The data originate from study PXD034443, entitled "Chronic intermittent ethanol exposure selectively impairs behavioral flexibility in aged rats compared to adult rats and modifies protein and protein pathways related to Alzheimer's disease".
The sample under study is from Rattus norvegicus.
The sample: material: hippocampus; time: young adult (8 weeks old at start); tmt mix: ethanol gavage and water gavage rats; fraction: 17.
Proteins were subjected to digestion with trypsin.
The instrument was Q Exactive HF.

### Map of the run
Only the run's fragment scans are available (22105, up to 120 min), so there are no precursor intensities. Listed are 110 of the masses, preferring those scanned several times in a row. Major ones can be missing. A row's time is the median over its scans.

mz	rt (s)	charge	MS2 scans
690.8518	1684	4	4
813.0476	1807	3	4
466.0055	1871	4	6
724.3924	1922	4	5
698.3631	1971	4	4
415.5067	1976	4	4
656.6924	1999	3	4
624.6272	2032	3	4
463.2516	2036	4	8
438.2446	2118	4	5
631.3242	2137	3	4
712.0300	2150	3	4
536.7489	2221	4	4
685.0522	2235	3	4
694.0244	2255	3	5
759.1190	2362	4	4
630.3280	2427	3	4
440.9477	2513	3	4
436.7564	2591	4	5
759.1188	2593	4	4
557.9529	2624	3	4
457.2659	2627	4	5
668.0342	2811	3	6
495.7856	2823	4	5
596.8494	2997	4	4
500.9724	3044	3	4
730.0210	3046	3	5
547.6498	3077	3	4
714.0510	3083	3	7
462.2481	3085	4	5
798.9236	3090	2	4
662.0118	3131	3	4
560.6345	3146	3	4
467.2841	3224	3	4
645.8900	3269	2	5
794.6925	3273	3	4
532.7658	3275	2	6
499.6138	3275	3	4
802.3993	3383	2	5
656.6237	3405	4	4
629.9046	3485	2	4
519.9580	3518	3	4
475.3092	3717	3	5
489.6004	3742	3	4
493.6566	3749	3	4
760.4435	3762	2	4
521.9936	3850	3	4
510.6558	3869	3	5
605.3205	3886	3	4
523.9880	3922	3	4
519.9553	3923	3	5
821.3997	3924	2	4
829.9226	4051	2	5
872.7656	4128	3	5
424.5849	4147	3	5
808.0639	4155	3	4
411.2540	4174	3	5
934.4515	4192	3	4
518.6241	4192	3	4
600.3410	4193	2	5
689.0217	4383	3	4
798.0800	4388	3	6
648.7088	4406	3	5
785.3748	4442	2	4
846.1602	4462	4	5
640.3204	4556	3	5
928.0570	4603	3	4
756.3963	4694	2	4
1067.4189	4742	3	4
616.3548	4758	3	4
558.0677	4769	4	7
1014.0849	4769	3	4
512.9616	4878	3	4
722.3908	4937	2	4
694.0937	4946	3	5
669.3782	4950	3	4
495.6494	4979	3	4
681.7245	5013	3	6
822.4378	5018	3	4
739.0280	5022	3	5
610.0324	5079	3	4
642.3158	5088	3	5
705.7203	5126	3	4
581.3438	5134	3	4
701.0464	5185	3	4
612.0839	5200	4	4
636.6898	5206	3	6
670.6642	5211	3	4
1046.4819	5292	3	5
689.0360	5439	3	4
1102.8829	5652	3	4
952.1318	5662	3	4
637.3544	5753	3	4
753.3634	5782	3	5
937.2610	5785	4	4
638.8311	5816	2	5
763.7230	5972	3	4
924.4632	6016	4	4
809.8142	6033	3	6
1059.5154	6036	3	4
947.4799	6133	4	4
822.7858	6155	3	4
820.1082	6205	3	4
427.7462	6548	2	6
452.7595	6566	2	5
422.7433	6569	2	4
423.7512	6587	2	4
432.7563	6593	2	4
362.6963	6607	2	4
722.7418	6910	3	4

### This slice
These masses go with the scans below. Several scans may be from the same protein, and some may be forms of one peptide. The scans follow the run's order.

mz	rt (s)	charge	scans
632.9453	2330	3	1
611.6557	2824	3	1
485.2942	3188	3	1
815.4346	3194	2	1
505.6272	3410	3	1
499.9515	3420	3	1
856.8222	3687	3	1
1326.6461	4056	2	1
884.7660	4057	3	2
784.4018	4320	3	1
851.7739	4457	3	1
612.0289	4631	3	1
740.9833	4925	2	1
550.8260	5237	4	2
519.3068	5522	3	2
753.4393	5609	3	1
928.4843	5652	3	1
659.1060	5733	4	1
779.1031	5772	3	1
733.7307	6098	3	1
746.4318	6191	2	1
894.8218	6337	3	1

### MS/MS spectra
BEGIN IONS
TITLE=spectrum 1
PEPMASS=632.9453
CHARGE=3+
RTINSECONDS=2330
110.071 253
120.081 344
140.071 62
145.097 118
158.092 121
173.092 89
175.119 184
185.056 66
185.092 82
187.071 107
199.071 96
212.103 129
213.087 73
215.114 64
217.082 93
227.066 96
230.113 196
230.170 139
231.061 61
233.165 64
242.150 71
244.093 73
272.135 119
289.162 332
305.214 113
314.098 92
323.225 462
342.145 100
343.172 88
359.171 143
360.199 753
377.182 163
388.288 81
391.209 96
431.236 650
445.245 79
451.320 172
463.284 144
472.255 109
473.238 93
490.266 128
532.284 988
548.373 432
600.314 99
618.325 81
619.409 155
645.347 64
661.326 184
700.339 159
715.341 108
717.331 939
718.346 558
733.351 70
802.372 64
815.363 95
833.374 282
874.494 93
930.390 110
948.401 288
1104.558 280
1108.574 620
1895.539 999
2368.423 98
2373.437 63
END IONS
Suggested sequence: QTFLQDSEDDGETAAGGR
Probability correct: 0.99
Matched peaks: {"F immonium": 120.081, "internal TA-CO": 145.097, "y1-NH3": 158.092, "internal TA": 173.092, "y1": 175.119, "internal GE": 187.071, "internal SE-H2O": 199.071, "b2-H2O": 212.103, "b2-NH3": 213.087, "y2-NH3": 215.114, "internal SE": 217.082, "b2": 230.113, "internal DD": 231.061, "internal LQ": 242.150, "internal QD": 244.093, "y3-NH3": 272.135, "y3": 289.162, "y4-NH3": 343.172, "b3-H2O": 359.171, "y4": 360.199, "b3": 377.182, "y5": 431.236, "b4-H2O": 472.255, "b4-NH3": 473.238, "b4": 490.266, "y6": 532.284, "b5-H2O": 600.314, "b5": 618.325, "y7": 661.326, "y8-H2O": 700.339, "b6-H2O": 715.341, "y8": 718.346, "b6": 733.351, "b7-H2O": 802.372, "y9-H2O": 815.363, "y9": 833.374, "y10-H2O": 930.390, "y10": 948.401}

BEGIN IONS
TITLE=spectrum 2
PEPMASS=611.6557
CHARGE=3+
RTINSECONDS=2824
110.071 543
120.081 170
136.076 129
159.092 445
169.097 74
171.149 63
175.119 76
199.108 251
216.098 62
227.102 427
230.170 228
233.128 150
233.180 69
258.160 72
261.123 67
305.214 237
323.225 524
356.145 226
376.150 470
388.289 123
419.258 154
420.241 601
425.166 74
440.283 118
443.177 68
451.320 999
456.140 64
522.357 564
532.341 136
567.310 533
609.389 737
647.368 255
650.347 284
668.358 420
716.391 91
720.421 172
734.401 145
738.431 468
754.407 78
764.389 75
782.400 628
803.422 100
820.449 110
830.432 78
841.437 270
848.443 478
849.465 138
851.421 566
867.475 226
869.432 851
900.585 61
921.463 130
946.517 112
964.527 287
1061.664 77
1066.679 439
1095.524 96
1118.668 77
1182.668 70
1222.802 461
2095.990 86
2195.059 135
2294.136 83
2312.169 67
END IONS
Suggested sequence: [TMTpro]-N[Deamidated]FTNSPEESAK[TMTpro]
Probability correct: 0.95
Matched peaks: {"F immonium": 120.081, "internal PE-CO": 199.108, "internal TN": 216.098, "internal PE": 227.102, "intact tag": 305.214, "internal PEE": 356.145, "b1": 420.241, "internal SPEE": 443.177, "y1": 451.320, "y2": 522.357, "b2": 567.310, "y3": 609.389, "b3-H2O": 650.347, "b3": 668.358, "y4-H2O": 720.421, "y4": 738.431, "a4": 754.407, "b4-H2O": 764.389, "b4": 782.400, "a5": 841.437, "y5-H2O": 849.465, "b5-H2O": 851.421, "y5": 867.475, "b5": 869.432, "y6-H2O": 946.517, "y6": 964.527, "b7": 1095.524}

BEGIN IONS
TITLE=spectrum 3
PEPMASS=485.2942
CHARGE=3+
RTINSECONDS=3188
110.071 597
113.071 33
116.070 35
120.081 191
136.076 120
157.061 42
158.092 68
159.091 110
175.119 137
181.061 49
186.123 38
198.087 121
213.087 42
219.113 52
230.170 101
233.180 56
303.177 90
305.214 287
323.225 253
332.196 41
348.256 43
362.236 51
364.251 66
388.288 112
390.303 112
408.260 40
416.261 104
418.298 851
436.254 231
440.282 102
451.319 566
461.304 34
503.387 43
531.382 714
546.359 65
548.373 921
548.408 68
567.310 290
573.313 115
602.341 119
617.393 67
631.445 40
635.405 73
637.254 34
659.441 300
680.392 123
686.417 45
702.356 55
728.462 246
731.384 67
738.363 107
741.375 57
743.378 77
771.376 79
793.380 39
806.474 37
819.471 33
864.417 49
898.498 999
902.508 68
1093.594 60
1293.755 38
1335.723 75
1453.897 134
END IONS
Suggested sequence: [TMTpro]-LLQC[Carbamidomethyl]SPK[TMTpro]
Probability correct: 0.98
Matched peaks: {"intact tag": 305.214, "a1": 390.303, "b1": 418.298, "y1": 451.319, "a2": 503.387, "b2": 531.382, "y2": 548.373, "y3-H2O": 617.393, "a3": 631.445, "y3": 635.405, "b3": 659.441, "b4": 819.471}

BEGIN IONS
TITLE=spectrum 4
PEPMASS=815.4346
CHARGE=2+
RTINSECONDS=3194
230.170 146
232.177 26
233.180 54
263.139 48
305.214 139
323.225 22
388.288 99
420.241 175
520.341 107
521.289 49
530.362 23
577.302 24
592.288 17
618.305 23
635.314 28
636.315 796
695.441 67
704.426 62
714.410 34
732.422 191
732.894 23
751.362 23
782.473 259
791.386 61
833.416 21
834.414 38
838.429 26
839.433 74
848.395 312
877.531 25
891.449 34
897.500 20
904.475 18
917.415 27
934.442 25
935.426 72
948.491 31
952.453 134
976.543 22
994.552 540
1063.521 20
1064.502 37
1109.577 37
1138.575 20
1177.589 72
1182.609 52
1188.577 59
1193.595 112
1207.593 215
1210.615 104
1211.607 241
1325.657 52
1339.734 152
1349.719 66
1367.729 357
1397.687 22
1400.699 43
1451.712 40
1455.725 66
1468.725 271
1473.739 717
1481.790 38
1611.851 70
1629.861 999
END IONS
Suggested sequence: [TMTpro]-DTDPDSK[TMTpro]PF
Probability correct: 0.99
Matched peaks: {"y2": 263.139, "intact tag": 305.214, "b1": 420.241, "b2": 521.289, "b3-H2O": 618.305, "b3": 636.315, "y3": 695.441, "internal PDSK[TMTpro]": 732.422, "b8^2": 732.894, "y4": 782.473, "b5": 848.395, "y5": 897.500, "b6-H2O": 917.415, "b6": 935.426, "y6-H2O": 976.543, "y6": 994.552, "y7": 1109.577, "y8-NH3": 1193.595, "a7": 1339.734, "b7-H2O": 1349.719, "b7": 1367.729, "parent": 1629.861}

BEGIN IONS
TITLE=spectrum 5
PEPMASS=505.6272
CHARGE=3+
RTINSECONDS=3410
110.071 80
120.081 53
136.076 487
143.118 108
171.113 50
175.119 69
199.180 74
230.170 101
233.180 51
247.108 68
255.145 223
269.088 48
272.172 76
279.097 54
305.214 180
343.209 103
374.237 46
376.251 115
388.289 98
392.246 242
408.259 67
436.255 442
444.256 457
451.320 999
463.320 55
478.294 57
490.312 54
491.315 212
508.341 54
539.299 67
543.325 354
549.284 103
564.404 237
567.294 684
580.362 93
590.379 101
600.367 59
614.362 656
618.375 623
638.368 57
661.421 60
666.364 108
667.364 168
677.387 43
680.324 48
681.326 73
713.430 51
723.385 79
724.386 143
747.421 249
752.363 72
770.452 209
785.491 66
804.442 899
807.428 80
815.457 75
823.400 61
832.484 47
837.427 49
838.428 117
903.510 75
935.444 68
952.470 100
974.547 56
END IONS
Suggested sequence: [TMTpro]-MMVGNNLK[TMTpro]
Probability correct: 0.99
Matched peaks: {"intact tag": 305.214, "a1": 408.259, "b1": 436.255, "y1": 451.320, "a2": 539.299, "b2-H2O": 549.284, "y2": 564.404, "b2": 567.294, "a3": 638.368, "y3-NH3": 661.421, "b3": 666.364, "b4": 723.385, "y5-NH3": 832.484, "b5": 837.427}

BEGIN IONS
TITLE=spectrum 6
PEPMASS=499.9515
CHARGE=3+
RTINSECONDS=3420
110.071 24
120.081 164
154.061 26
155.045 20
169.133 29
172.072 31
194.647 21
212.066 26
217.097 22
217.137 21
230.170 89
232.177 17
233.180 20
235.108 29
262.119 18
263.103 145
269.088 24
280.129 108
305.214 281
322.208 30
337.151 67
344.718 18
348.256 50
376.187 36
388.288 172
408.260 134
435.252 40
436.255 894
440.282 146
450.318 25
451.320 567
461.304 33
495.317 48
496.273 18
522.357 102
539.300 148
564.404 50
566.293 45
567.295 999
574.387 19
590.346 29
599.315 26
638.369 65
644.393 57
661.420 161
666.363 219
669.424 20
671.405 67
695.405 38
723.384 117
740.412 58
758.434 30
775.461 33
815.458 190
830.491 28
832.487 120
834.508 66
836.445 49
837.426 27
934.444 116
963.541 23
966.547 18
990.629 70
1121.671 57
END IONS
Relative to scan 5, this peptide measures about 17.03 Da lighter. The peaks in common include scan 5's b1, b2, b3, b4, b5, y1 and y2.
Suggested sequence: [TMTpro]-MMVGNN[Ammonia-loss]LK[TMTpro]
Probability correct: 0.90
Matched peaks: {"internal GN": 172.072, "internal NN[Ammonia-loss]": 212.066, "internal GNN[Ammonia-loss]": 269.088, "intact tag": 305.214, "a1": 408.260, "b1": 436.255, "y1": 451.320, "a2": 539.300, "y2": 564.404, "b2": 567.295, "a3": 638.369, "y3-NH3": 644.393, "y3": 661.420, "b3": 666.363, "b4": 723.384, "y4-NH3": 758.434, "y4": 775.461, "y5-NH3": 815.458, "y5": 832.487, "b5": 837.426, "b6": 934.444}

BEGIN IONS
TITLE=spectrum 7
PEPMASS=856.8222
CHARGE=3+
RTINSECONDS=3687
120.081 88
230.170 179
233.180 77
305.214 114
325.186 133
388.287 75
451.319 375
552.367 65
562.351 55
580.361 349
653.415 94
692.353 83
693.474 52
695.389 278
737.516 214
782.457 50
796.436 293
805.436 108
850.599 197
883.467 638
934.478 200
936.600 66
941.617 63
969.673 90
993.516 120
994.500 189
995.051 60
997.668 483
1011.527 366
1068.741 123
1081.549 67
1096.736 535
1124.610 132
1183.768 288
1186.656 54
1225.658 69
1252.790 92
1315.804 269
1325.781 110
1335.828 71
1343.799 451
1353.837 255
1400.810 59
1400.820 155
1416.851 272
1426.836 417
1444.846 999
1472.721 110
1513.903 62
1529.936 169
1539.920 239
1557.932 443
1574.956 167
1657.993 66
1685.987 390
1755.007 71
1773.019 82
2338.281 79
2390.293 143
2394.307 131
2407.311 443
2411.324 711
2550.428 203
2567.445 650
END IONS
Suggested sequence: [TMTpro]-K[TMTpro]LFVSC[Carbamidomethyl]TIQSTDEK[TMTpro]
Probability correct: 0.99
Matched peaks: {"F immonium": 120.081, "intact tag": 305.214, "y1": 451.319, "y2-H2O": 562.351, "y2": 580.361, "y3": 695.389, "b1": 737.516, "y4": 796.436, "b2": 850.599, "y5": 883.467, "a3": 969.673, "y6-H2O": 993.516, "y6-NH3": 994.500, "b12^2": 995.051, "b3": 997.668, "y6": 1011.527, "a4": 1068.741, "b4": 1096.736, "y7": 1124.610, "b5": 1183.768, "y8": 1225.658, "a6": 1315.804, "b6-H2O": 1325.781, "b6": 1343.799, "a7": 1416.851, "b7-H2O": 1426.836, "b7": 1444.846, "y10": 1472.721, "a8": 1529.936, "b8-H2O": 1539.920, "b8": 1557.932, "a9": 1657.993, "b9": 1685.987, "b10-H2O": 1755.007, "b10": 1773.019}

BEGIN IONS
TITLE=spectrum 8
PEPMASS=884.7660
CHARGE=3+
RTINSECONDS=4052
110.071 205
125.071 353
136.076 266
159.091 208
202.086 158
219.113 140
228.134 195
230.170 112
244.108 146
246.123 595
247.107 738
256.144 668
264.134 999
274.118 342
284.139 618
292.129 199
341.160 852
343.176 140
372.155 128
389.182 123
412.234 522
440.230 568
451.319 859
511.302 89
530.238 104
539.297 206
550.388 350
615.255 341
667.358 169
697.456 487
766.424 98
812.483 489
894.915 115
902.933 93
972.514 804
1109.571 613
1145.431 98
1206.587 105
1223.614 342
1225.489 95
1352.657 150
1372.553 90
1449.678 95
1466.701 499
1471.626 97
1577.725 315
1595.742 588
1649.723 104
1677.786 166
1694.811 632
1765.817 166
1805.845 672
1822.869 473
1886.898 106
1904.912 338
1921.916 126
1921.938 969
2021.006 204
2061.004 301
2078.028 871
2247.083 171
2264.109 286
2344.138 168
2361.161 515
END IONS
Suggested sequence: QYPWGVVQVENENHC[Carbamidomethyl]DFVK[TMTpro]
Probability correct: 0.99
Matched peaks: {"H immonium": 110.071, "Y immonium": 136.076, "W immonium": 159.091, "internal VQ": 228.134, "internal WG": 244.108, "internal PW-CO": 256.144, "a2": 264.134, "b2-H2O": 274.118, "internal PW": 284.139, "b2": 292.129, "internal PWG": 341.160, "internal WGV": 343.176, "b3-NH3": 372.155, "b3": 389.182, "internal PWGV": 440.230, "y1": 451.319, "internal PWGVV": 539.297, "y2": 550.388, "b5-NH3": 615.255, "internal PWGVVQ": 667.358, "y3": 697.456, "y4": 812.483, "y12-H2O^2": 902.933, "y5": 972.514, "y6": 1109.571, "y7-NH3": 1206.587, "y7": 1223.614, "y8": 1352.657, "y9-NH3": 1449.678, "y9": 1466.701, "y10-H2O": 1577.725, "y10": 1595.742, "y11-NH3": 1677.786, "y11": 1694.811, "y12-NH3": 1805.845, "y12": 1822.869, "y13-NH3": 1904.912, "y13": 1921.938, "y14": 2021.006, "y15-NH3": 2061.004, "y15": 2078.028, "y16-NH3": 2247.083, "y16": 2264.109, "y17-NH3": 2344.138, "y17": 2361.161}

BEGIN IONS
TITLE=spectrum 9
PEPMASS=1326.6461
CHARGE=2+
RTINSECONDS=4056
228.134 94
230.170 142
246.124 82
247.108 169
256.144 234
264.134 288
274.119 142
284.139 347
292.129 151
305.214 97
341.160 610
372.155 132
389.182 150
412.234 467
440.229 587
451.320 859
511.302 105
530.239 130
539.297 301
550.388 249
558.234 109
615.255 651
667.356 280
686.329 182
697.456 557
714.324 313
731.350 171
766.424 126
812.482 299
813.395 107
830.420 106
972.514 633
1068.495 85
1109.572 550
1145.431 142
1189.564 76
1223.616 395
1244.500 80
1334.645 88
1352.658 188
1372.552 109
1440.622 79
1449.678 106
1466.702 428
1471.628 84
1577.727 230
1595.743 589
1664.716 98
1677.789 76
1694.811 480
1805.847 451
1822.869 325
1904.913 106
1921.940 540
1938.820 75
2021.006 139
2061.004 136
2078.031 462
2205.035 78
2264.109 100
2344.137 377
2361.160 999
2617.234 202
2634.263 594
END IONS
Same neutral mass as scan 8, in a different charge state and at about the same time. Recurring here: that scan's y10, y11, y12, y13, y14, y15, y16 and y17.
Suggested sequence: QYPWGVVQVENENHC[Carbamidomethyl]DFVK[TMTpro]
Probability correct: 0.99
Matched peaks: {"internal VQ": 228.134, "internal PW-CO": 256.144, "a2": 264.134, "b2-H2O": 274.119, "internal PW": 284.139, "b2": 292.129, "intact tag": 305.214, "internal PWG": 341.160, "b3-NH3": 372.155, "b3": 389.182, "internal PWGV": 440.229, "y1": 451.320, "internal PWGVV": 539.297, "y2": 550.388, "b4-NH3": 558.234, "b5-NH3": 615.255, "internal PWGVVQ": 667.356, "y3": 697.456, "b6-NH3": 714.324, "b6": 731.350, "y4": 812.482, "b7-NH3": 813.395, "b7": 830.420, "y5": 972.514, "y6": 1109.572, "y7": 1223.616, "y8-H2O": 1334.645, "y8": 1352.658, "y9-NH3": 1449.678, "y9": 1466.702, "y10-H2O": 1577.727, "y10": 1595.743, "y11-NH3": 1677.789, "y11": 1694.811, "y12-NH3": 1805.847, "y12": 1822.869, "y13-NH3": 1904.913, "y13": 1921.940, "b16-NH3": 1938.820, "y14": 2021.006, "y15-NH3": 2061.004, "y15": 2078.031, "y16": 2264.109, "y17-NH3": 2344.137, "y17": 2361.160}

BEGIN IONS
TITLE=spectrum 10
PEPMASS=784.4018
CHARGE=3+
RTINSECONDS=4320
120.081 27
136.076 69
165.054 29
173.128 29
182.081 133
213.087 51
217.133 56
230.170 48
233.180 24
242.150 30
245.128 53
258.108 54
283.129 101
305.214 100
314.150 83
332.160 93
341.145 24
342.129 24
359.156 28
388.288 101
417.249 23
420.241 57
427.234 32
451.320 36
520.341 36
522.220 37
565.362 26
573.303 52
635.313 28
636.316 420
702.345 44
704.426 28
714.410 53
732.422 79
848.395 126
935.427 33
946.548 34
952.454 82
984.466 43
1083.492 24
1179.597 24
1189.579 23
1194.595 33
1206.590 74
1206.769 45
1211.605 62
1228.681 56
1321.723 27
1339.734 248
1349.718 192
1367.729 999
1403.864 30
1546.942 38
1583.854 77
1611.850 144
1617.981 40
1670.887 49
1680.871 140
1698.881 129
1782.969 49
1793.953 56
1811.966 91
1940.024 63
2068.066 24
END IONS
Against scan 4, the neutral mass is about 721.33 Da heavier. Shared peaks include that scan's b1, b3, b5, b6 and b7. Moved by the same mass: scan 4's y2 to 984.466 (y8 here).
Suggested sequence: [TMTpro]-DTDPDSK[TMTpro]PFSLQETY
Probability correct: 0.99
Matched peaks: {"F immonium": 120.081, "Y immonium": 136.076, "y1": 182.081, "internal DP": 213.087, "internal PF-CO": 217.133, "internal LQ": 242.150, "internal PF": 245.128, "internal QE": 258.108, "y2": 283.129, "intact tag": 305.214, "internal PFS-H2O": 314.150, "internal PFS": 332.160, "internal QET-H2O": 341.145, "internal QET": 359.156, "b1": 420.241, "internal SK[TMTpro]": 520.341, "y4-H2O": 522.220, "internal PFSLQ": 573.303, "b3": 636.316, "internal PFSLQE": 702.345, "internal PDSK[TMTpro]": 732.422, "b5": 848.395, "b6": 935.427, "y8": 984.466, "a7": 1339.734, "b7-H2O": 1349.718, "b7": 1367.729, "a9": 1583.854, "b9": 1611.850, "a10": 1670.887, "b10-H2O": 1680.871, "b10": 1698.881, "b11-H2O": 1793.953, "b11": 1811.966, "b12": 1940.024}

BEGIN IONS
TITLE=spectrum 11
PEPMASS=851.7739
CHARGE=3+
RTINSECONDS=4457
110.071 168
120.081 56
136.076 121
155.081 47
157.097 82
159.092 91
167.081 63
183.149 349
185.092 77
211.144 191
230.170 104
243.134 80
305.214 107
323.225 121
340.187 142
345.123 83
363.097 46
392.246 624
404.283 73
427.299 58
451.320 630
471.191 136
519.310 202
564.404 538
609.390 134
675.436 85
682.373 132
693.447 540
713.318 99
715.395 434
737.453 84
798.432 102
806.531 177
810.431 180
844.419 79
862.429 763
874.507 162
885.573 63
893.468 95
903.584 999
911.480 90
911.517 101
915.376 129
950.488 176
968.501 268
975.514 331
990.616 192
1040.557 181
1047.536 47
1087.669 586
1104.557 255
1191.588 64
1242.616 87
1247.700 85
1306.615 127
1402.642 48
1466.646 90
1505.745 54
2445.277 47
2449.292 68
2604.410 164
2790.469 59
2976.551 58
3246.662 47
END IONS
Suggested sequence: [TMTpro]-SPPEM[Oxidation]LESDC[Carbamidomethyl]PSPLELK[TMTpro]
Probability correct: 0.99
Matched peaks: {"internal PS-CO": 157.097, "internal PS-H2O": 167.081, "internal PL-CO": 183.149, "internal PS": 185.092, "internal PL": 211.144, "internal LE": 243.134, "intact tag": 305.214, "internal PLE": 340.187, "internal C[Carbamidomethyl]PS": 345.123, "internal SDC[Carbamidomethyl]": 363.097, "b1": 392.246, "y1": 451.320, "internal PPEM[Oxidation]": 471.191, "y2": 564.404, "y3-H2O": 675.436, "y3": 693.447, "internal PPEM[Oxidation]LE": 713.318, "b4": 715.395, "b5-CH4SO": 798.432, "y4": 806.531, "b5-H2O": 844.419, "b5": 862.429, "y5-H2O": 885.573, "y5": 903.584, "b6-CH4SO": 911.517, "b6": 975.514, "y6": 990.616, "b7-CH4SO": 1040.557, "y7": 1087.669, "b7": 1104.557, "b8": 1191.588, "b9-CH4SO": 1242.616, "y8": 1247.700, "b9": 1306.615, "b10-CH4SO": 1402.642, "b10": 1466.646}

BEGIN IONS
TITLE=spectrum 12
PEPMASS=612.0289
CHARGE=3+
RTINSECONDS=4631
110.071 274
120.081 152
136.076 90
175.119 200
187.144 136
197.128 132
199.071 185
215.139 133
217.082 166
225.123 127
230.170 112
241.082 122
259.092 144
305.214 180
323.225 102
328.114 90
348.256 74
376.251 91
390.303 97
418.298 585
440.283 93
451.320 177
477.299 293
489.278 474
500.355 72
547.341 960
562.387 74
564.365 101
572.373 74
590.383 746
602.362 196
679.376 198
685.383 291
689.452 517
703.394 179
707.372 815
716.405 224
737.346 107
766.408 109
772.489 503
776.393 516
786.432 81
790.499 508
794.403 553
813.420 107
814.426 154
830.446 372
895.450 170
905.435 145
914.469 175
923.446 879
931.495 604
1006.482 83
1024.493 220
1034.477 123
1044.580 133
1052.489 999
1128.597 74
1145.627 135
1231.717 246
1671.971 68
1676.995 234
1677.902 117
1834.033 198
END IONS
Suggested sequence: [TMTpro]-ATLVTITNNIGSVAR
Probability correct: 0.99
Matched peaks: {"y1": 175.119, "intact tag": 305.214, "a1": 348.256, "b1": 376.251, "b2": 477.299, "y5": 489.278, "a3": 562.387, "b3-H2O": 572.373, "b3": 590.383, "y6": 602.362, "b4": 689.452, "y7": 716.405, "b5-H2O": 772.489, "b5": 790.499, "y8-NH3": 813.420, "y8": 830.446, "y9-NH3": 914.469, "y9": 931.495, "y10": 1044.580, "y11-NH3": 1128.597, "y11": 1145.627}

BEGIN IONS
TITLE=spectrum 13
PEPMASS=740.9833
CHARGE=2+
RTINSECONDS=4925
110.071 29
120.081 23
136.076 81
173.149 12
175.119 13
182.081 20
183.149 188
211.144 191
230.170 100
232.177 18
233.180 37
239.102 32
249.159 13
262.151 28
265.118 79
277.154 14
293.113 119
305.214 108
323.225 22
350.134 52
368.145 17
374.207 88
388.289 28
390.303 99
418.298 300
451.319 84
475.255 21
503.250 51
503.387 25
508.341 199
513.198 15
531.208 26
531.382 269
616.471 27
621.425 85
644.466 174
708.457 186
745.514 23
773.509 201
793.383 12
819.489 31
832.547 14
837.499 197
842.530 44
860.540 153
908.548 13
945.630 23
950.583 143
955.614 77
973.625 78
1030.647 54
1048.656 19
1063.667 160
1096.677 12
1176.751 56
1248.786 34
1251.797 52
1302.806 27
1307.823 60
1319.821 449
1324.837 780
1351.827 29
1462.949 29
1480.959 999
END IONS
Suggested sequence: [TMTpro]-LLIESLGK[TMTpro]
Probability correct: 0.99
Matched peaks: {"intact tag": 305.214, "a1": 390.303, "b1": 418.298, "y1": 451.319, "a2": 503.387, "y2": 508.341, "b2": 531.382, "a3": 616.471, "y3": 621.425, "b3": 644.466, "y4": 708.457, "a4": 745.514, "b4": 773.509, "y5-H2O": 819.489, "a5": 832.547, "y5": 837.499, "b5-H2O": 842.530, "b5": 860.540, "a6": 945.630, "y6": 950.583, "b6-H2O": 955.614, "b6": 973.625, "b7": 1030.647, "y7": 1063.667, "parent": 1480.959}

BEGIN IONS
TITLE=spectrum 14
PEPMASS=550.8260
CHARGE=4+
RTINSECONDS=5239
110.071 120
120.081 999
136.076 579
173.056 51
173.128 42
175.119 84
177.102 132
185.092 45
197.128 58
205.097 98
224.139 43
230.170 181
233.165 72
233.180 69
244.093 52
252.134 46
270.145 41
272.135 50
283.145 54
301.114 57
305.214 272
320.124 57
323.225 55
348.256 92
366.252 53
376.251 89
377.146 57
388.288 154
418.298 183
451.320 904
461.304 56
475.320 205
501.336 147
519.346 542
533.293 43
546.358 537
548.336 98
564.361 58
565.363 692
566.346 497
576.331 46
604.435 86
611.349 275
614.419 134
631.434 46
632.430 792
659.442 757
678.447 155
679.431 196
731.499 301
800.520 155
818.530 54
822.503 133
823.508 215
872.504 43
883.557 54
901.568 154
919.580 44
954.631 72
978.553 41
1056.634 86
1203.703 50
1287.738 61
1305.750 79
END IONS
Suggested sequence: [TMTpro]-LTIVSTVGFGDQINK[TMTpro]
Probability correct: 0.99
Matched peaks: {"F immonium": 120.081, "internal GD": 173.056, "internal GF-CO": 177.102, "internal GF": 205.097, "internal DQ": 244.093, "internal GDQ": 301.114, "intact tag": 305.214, "internal FGD": 320.124, "internal GFGD": 377.146, "b1": 418.298, "y1": 451.320, "b2-H2O": 501.336, "b2": 519.346, "y2-NH3": 548.336, "y2": 565.363, "a3": 604.435, "b3-H2O": 614.419, "b3": 632.430, "y3": 678.447, "b4": 731.499, "b5-H2O": 800.520, "b5": 818.530, "b6-H2O": 901.568, "b6": 919.580, "y6": 978.553}
Looks chimeric with: [TMTpro]-AVALYFIDK[TMTpro] [z=3] - b2 475.320, b3 546.358, y2 566.346, b4 659.442, y3 679.431, b5 822.503

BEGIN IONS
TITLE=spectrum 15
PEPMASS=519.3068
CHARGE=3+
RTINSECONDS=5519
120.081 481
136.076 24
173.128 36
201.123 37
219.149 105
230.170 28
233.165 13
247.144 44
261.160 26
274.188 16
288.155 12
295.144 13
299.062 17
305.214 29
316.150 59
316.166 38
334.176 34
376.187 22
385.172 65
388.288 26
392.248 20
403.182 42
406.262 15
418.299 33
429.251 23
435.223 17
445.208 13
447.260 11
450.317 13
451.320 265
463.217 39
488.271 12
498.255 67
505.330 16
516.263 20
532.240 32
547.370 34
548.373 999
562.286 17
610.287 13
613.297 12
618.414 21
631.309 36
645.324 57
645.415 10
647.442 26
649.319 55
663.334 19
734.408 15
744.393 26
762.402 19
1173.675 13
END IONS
Suggested sequence: FVSISDLFVPK[TMTpro]
Probability correct: 0.99
Matched peaks: {"F immonium": 120.081, "internal SI-CO": 173.128, "internal SI": 201.123, "a2": 219.149, "internal LF-CO": 233.165, "b2": 247.144, "internal LF": 261.160, "internal SIS": 288.155, "intact tag": 305.214, "internal ISD": 316.150, "b3-H2O": 316.166, "b3": 334.176, "internal DLF": 376.187, "internal SISD": 403.182, "b4-H2O": 429.251, "b4": 447.260, "y1": 451.320, "internal SDLF": 463.217, "y2": 548.373, "b6-H2O": 631.309, "y3": 647.442, "b6": 649.319, "a7": 734.408, "b7-H2O": 744.393, "b7": 762.402}

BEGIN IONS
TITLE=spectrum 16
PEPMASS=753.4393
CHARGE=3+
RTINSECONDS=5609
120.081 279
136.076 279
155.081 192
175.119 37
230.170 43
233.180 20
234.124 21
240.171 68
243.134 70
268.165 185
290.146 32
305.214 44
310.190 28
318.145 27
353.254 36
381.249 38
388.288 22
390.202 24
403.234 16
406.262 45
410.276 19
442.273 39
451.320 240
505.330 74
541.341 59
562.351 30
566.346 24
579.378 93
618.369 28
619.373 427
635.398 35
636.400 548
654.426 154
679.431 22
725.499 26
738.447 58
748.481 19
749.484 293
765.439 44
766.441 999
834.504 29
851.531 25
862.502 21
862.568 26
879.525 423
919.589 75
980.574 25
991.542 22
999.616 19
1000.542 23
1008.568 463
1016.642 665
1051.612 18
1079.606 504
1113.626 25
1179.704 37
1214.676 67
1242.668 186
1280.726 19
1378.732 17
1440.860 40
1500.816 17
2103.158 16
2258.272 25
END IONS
Suggested sequence: [TMTpro]-TVNFLEAYPGILGQK[TMTpro]
Probability correct: 0.99
Matched peaks: {"F immonium": 120.081, "Y immonium": 136.076, "internal PG": 155.081, "internal LE": 243.134, "internal PGI": 268.165, "intact tag": 305.214, "y3-NH3^2": 310.190, "internal YPG": 318.145, "internal PGIL": 381.249, "internal FLE": 390.202, "b1": 406.262, "y1": 451.320, "b2": 505.330, "y2-NH3": 562.351, "y2": 579.378, "b3": 619.373, "y3": 636.400, "a4": 738.447, "y4": 749.484, "b4": 766.441, "a5": 851.531, "b5-NH3": 862.502, "y5": 862.568, "b5": 879.525, "y6": 919.589, "a6": 980.574, "b6-NH3": 991.542, "y7-NH3": 999.616, "b6": 1008.568, "y7": 1016.642, "a7": 1051.612, "b7": 1079.606, "y8": 1179.704, "a8": 1214.676, "b8": 1242.668, "b10-H2O": 1378.732}

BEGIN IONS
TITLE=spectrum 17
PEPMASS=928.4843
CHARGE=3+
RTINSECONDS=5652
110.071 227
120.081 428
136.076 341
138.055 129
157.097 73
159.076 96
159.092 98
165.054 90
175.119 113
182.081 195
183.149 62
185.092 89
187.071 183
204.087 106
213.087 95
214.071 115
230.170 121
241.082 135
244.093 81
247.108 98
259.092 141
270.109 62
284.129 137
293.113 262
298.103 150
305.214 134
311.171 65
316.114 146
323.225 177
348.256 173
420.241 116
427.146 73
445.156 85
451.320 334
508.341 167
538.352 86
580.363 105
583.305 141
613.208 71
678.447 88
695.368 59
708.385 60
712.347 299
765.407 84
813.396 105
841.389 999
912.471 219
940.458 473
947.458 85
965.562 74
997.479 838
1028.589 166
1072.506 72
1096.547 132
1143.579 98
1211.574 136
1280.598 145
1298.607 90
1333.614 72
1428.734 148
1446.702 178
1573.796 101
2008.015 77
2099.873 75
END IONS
Suggested sequence: [TMTpro]-STSQGFC[Carbamidomethyl]FNILC[Carbamidomethyl]VGETGIGK[TMTpro]
Probability correct: 0.99
Matched peaks: {"F immonium": 120.081, "intact tag": 305.214, "y1": 451.320, "y2": 508.341, "y4": 678.447, "b4": 708.385, "b5": 765.407, "b6": 912.471, "y7": 965.562, "b7": 1072.506, "b9": 1333.614, "b10": 1446.702}

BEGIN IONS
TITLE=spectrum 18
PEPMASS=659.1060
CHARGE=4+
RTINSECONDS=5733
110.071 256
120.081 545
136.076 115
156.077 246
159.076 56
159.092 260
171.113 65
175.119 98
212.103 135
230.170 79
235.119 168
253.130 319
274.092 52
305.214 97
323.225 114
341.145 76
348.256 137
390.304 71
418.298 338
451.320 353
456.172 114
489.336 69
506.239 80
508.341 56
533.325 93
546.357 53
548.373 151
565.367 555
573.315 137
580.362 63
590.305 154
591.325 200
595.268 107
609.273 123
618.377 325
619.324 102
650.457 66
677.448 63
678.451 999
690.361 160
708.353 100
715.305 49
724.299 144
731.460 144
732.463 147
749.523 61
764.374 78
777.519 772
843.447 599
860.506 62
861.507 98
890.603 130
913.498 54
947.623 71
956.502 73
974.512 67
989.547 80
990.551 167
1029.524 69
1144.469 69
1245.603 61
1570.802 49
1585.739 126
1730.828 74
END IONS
Suggested sequence: [TMTpro]-IFLVLGTPNEDTWPGVHSLPH
Probability correct: 0.99
Matched peaks: {"H immonium": 110.071, "F immonium": 120.081, "y1": 156.077, "internal GT": 159.076, "W immonium": 159.092, "internal LG": 171.113, "internal PN": 212.103, "y2-H2O": 235.119, "y2": 253.130, "intact tag": 305.214, "internal PNE": 341.145, "a1": 390.304, "b1": 418.298, "internal PNED": 456.172, "b2": 565.367, "y5": 590.305, "internal PGVHSL": 591.325, "a3": 650.457, "b3": 678.451, "a4": 749.523, "b4": 777.519, "y8": 843.447, "b5": 890.603, "b6": 947.623, "y9": 1029.524, "y11": 1245.603, "y14": 1585.739}

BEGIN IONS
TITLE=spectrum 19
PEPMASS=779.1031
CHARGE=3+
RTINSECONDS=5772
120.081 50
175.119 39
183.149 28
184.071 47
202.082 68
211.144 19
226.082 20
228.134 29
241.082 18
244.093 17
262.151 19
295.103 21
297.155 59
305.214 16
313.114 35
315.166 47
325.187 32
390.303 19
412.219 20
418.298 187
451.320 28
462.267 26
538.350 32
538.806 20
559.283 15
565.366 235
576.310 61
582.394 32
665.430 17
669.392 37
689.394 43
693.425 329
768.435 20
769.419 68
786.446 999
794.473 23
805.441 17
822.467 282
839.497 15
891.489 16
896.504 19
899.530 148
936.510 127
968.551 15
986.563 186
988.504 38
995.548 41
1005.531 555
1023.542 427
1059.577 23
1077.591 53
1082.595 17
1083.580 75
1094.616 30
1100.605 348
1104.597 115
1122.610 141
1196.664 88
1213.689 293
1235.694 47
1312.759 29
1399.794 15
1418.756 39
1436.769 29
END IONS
Suggested sequence: [TMTpro]-LFQENSVLNSLPLNSLSR
Probability correct: 0.99
Matched peaks: {"F immonium": 120.081, "y1": 175.119, "internal LP-CO": 183.149, "internal NS-H2O": 184.071, "internal NS": 202.082, "internal LP": 211.144, "internal EN-H2O": 226.082, "internal LN": 228.134, "internal EN": 244.093, "y2": 262.151, "internal LNS-H2O": 297.155, "intact tag": 305.214, "internal LNS": 315.166, "internal PLN": 325.187, "a1": 390.303, "internal NSLP": 412.219, "b1": 418.298, "y4": 462.267, "y5-NH3": 559.283, "b2": 565.366, "y5": 576.310, "a3": 665.430, "y6": 689.394, "b3": 693.425, "y7-H2O": 768.435, "y7-NH3": 769.419, "y7": 786.446, "a4": 794.473, "b4-NH3": 805.441, "b4": 822.467, "y8": 899.530, "b5": 936.510, "y9-H2O": 968.551, "y9": 986.563, "a6": 995.548, "b6-H2O": 1005.531, "b6": 1023.542, "y10-H2O": 1082.595, "y10-NH3": 1083.580, "a7": 1094.616, "y10": 1100.605, "b7-H2O": 1104.597, "b7": 1122.610, "y11-NH3": 1196.664, "y11": 1213.689, "b8": 1235.694, "y12": 1312.759, "y13": 1399.794, "b10-H2O": 1418.756, "b10": 1436.769}

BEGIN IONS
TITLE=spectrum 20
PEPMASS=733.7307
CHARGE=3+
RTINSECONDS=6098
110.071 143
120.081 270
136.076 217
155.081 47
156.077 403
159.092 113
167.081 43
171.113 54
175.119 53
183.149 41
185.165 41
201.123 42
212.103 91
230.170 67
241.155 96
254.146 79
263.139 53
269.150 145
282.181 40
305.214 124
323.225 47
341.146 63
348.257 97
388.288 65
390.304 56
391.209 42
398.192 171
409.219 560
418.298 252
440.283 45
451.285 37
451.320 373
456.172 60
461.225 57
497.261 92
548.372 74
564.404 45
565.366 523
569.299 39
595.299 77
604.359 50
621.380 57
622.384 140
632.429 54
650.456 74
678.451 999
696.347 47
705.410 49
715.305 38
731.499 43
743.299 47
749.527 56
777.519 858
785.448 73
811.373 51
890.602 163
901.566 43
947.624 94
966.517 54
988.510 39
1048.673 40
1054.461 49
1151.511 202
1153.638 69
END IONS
Relative to scan 18, this peptide measures about 434.22 Da lighter. Shared peaks include scan 18's b1, b2, b3, b4, b5, b6 and y1. Moved by the same mass: scan 18's y8 to 409.219 (y4 here), y9 to 595.299 (y5 here), y11 to 811.373 (y7 here), y14 to 1151.511 (y10 here).
Suggested sequence: [TMTpro]-IFLVLGTPNEDTWPGVH
Probability correct: 0.99
Matched peaks: {"H immonium": 110.071, "F immonium": 120.081, "internal PG": 155.081, "y1": 156.077, "W immonium": 159.092, "internal LG": 171.113, "internal PN": 212.103, "intact tag": 305.214, "internal PNE": 341.146, "a1": 390.304, "y4-H2O": 391.209, "y4": 409.219, "b1": 418.298, "internal PNED": 456.172, "b2": 565.366, "y5": 595.299, "a3": 650.456, "b3": 678.451, "y6": 696.347, "internal PNEDTW": 743.299, "a4": 749.527, "b4": 777.519, "y7": 811.373, "b5": 890.602, "b6": 947.624, "b7": 1048.673, "y9": 1054.461, "y10": 1151.511}

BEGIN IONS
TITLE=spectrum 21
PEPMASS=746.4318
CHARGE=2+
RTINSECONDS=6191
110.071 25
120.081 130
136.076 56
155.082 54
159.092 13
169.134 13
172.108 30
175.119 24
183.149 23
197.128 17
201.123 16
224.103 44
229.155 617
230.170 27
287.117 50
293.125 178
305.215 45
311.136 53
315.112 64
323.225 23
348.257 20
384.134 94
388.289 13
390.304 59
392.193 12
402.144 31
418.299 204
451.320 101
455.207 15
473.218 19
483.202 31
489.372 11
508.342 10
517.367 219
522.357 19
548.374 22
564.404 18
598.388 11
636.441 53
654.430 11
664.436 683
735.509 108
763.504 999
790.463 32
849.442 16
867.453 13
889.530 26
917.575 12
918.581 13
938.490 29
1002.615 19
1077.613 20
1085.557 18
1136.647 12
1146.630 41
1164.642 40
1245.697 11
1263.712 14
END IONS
Suggested sequence: [TMTpro]-IVFVPGC[Carbamidomethyl]SVPL
Probability correct: 0.99
Matched peaks: {"F immonium": 120.081, "internal PG": 155.082, "internal VP-CO": 169.134, "internal VP": 197.128, "y2": 229.155, "intact tag": 305.215, "internal PGC[Carbamidomethyl]": 315.112, "a1": 390.304, "internal PGC[Carbamidomethyl]S": 402.144, "b1": 418.299, "a2": 489.372, "b2": 517.367, "a3": 636.441, "b3": 664.436, "a4": 735.509, "b4": 763.504, "b6": 917.575, "b6 isotope": 918.581, "b7": 1077.613, "a8": 1136.647, "b8-H2O": 1146.630, "b8": 1164.642, "b9-H2O": 1245.697, "b9": 1263.712}

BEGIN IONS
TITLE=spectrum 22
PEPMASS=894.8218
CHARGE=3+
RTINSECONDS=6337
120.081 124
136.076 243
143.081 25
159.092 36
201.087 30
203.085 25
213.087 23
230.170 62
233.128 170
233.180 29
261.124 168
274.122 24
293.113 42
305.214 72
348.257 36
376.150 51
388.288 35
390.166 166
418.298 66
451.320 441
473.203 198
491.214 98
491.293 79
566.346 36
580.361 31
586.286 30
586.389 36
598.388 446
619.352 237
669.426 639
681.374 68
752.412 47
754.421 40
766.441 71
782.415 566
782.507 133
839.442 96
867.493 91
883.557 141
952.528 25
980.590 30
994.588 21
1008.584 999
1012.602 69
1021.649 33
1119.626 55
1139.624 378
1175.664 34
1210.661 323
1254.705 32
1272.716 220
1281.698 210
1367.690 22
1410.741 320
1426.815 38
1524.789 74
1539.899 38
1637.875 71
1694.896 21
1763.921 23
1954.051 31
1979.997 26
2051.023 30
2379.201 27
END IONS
Suggested sequence: [TMTpro]-WQYLLMAAEPYETIAFK[TMTpro]
Probability correct: 0.99
Matched peaks: {"F immonium": 120.081, "Y immonium": 136.076, "internal AA": 143.081, "W immonium": 159.092, "internal AE": 201.087, "internal MA": 203.085, "internal PY-CO": 233.128, "internal PY": 261.124, "internal MAA": 274.122, "internal YE": 293.113, "intact tag": 305.214, "internal EPY": 390.166, "y1": 451.320, "internal PYET": 491.214, "b1": 491.293, "y2": 598.388, "b2": 619.352, "y3": 669.426, "a3": 754.421, "b3": 782.415, "y4": 782.507, "y5": 883.557, "a5": 980.590, "y6-H2O": 994.588, "b5": 1008.584, "y6": 1012.602, "b6": 1139.624, "y7": 1175.664, "b7": 1210.661, "y8-H2O": 1254.705, "y8": 1272.716, "b8": 1281.698, "b9": 1410.741}

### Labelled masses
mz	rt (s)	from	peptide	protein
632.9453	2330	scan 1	QTFLQDSEDDGETAAGGR	Impact
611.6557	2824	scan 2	[TMTpro]-N[Deamidated]FTNSPEESAK[TMTpro]	Impact
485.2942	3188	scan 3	[TMTpro]-LLQC[Carbamidomethyl]SPK[TMTpro]	Cdk14
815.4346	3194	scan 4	[TMTpro]-DTDPDSK[TMTpro]PF	Septin11
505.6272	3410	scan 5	[TMTpro]-MMVGNNLK[TMTpro]	Ppp3r1 (or a close relative)
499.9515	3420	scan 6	[TMTpro]-MMVGNN[Ammonia-loss]LK[TMTpro]	Ppp3r1 (or a close relative)
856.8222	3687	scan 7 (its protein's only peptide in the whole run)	[TMTpro]-K[TMTpro]LFVSC[Carbamidomethyl]TIQSTDEK[TMTpro]	Them4 (rests on one peptide)
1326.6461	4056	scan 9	QYPWGVVQVENENHC[Carbamidomethyl]DFVK[TMTpro]	Septin11 (or a close relative)
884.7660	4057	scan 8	QYPWGVVQVENENHC[Carbamidomethyl]DFVK[TMTpro]	Septin11 (or a close relative)
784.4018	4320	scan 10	[TMTpro]-DTDPDSK[TMTpro]PFSLQETY	Septin11
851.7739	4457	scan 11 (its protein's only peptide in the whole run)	[TMTpro]-SPPEM[Oxidation]LESDC[Carbamidomethyl]PSPLELK[TMTpro]	Pde1b (rests on one peptide)
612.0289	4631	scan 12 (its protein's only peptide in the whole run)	[TMTpro]-ATLVTITNNIGSVAR	Pank3 (rests on one peptide)
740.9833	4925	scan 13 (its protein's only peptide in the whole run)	[TMTpro]-LLIESLGK[TMTpro]	Tbc1d15 (rests on one peptide)
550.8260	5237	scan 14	[TMTpro]-LTIVSTVGFGDQINK[TMTpro]	a variant or close relative of Septin11
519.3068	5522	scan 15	FVSISDLFVPK[TMTpro]	Gdi2
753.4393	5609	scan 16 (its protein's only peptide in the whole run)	[TMTpro]-TVNFLEAYPGILGQK[TMTpro]	Acox3 (rests on one peptide)
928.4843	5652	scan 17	[TMTpro]-STSQGFC[Carbamidomethyl]FNILC[Carbamidomethyl]VGETGIGK[TMTpro]	Septin11
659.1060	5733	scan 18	[TMTpro]-IFLVLGTPNEDTWPGVHSLPH	Cdk14
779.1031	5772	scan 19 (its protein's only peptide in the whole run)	[TMTpro]-LFQENSVLNSLPLNSLSR	Atp6ap2 (rests on one peptide)
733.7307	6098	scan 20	[TMTpro]-IFLVLGTPNEDTWPGVH	Cdk14
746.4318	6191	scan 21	[TMTpro]-IVFVPGC[Carbamidomethyl]SVPL	Rars1
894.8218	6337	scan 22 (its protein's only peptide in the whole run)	[TMTpro]-WQYLLMAAEPYETIAFK[TMTpro]	Sf3a2 (rests on one peptide)

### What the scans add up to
- Scans 1 and 2: 2 peptides of Protein IMPACT (Impact, Q5GFD9). These scans cover residues 228-245 and 291-301 of its 317 residues.
- Scans 3, 18 and 20: 3 peptides of Cyclin-dependent kinase 14 (Cdk14, A0A8I6A7V5). These scans cover residues 353-373 and 407-413 of its 477 residues.
- Scans 4, 8, 9, 10, 14 and 17: 5 peptides of Septin-11 (Septin11, B3GNI6) or of its close relatives.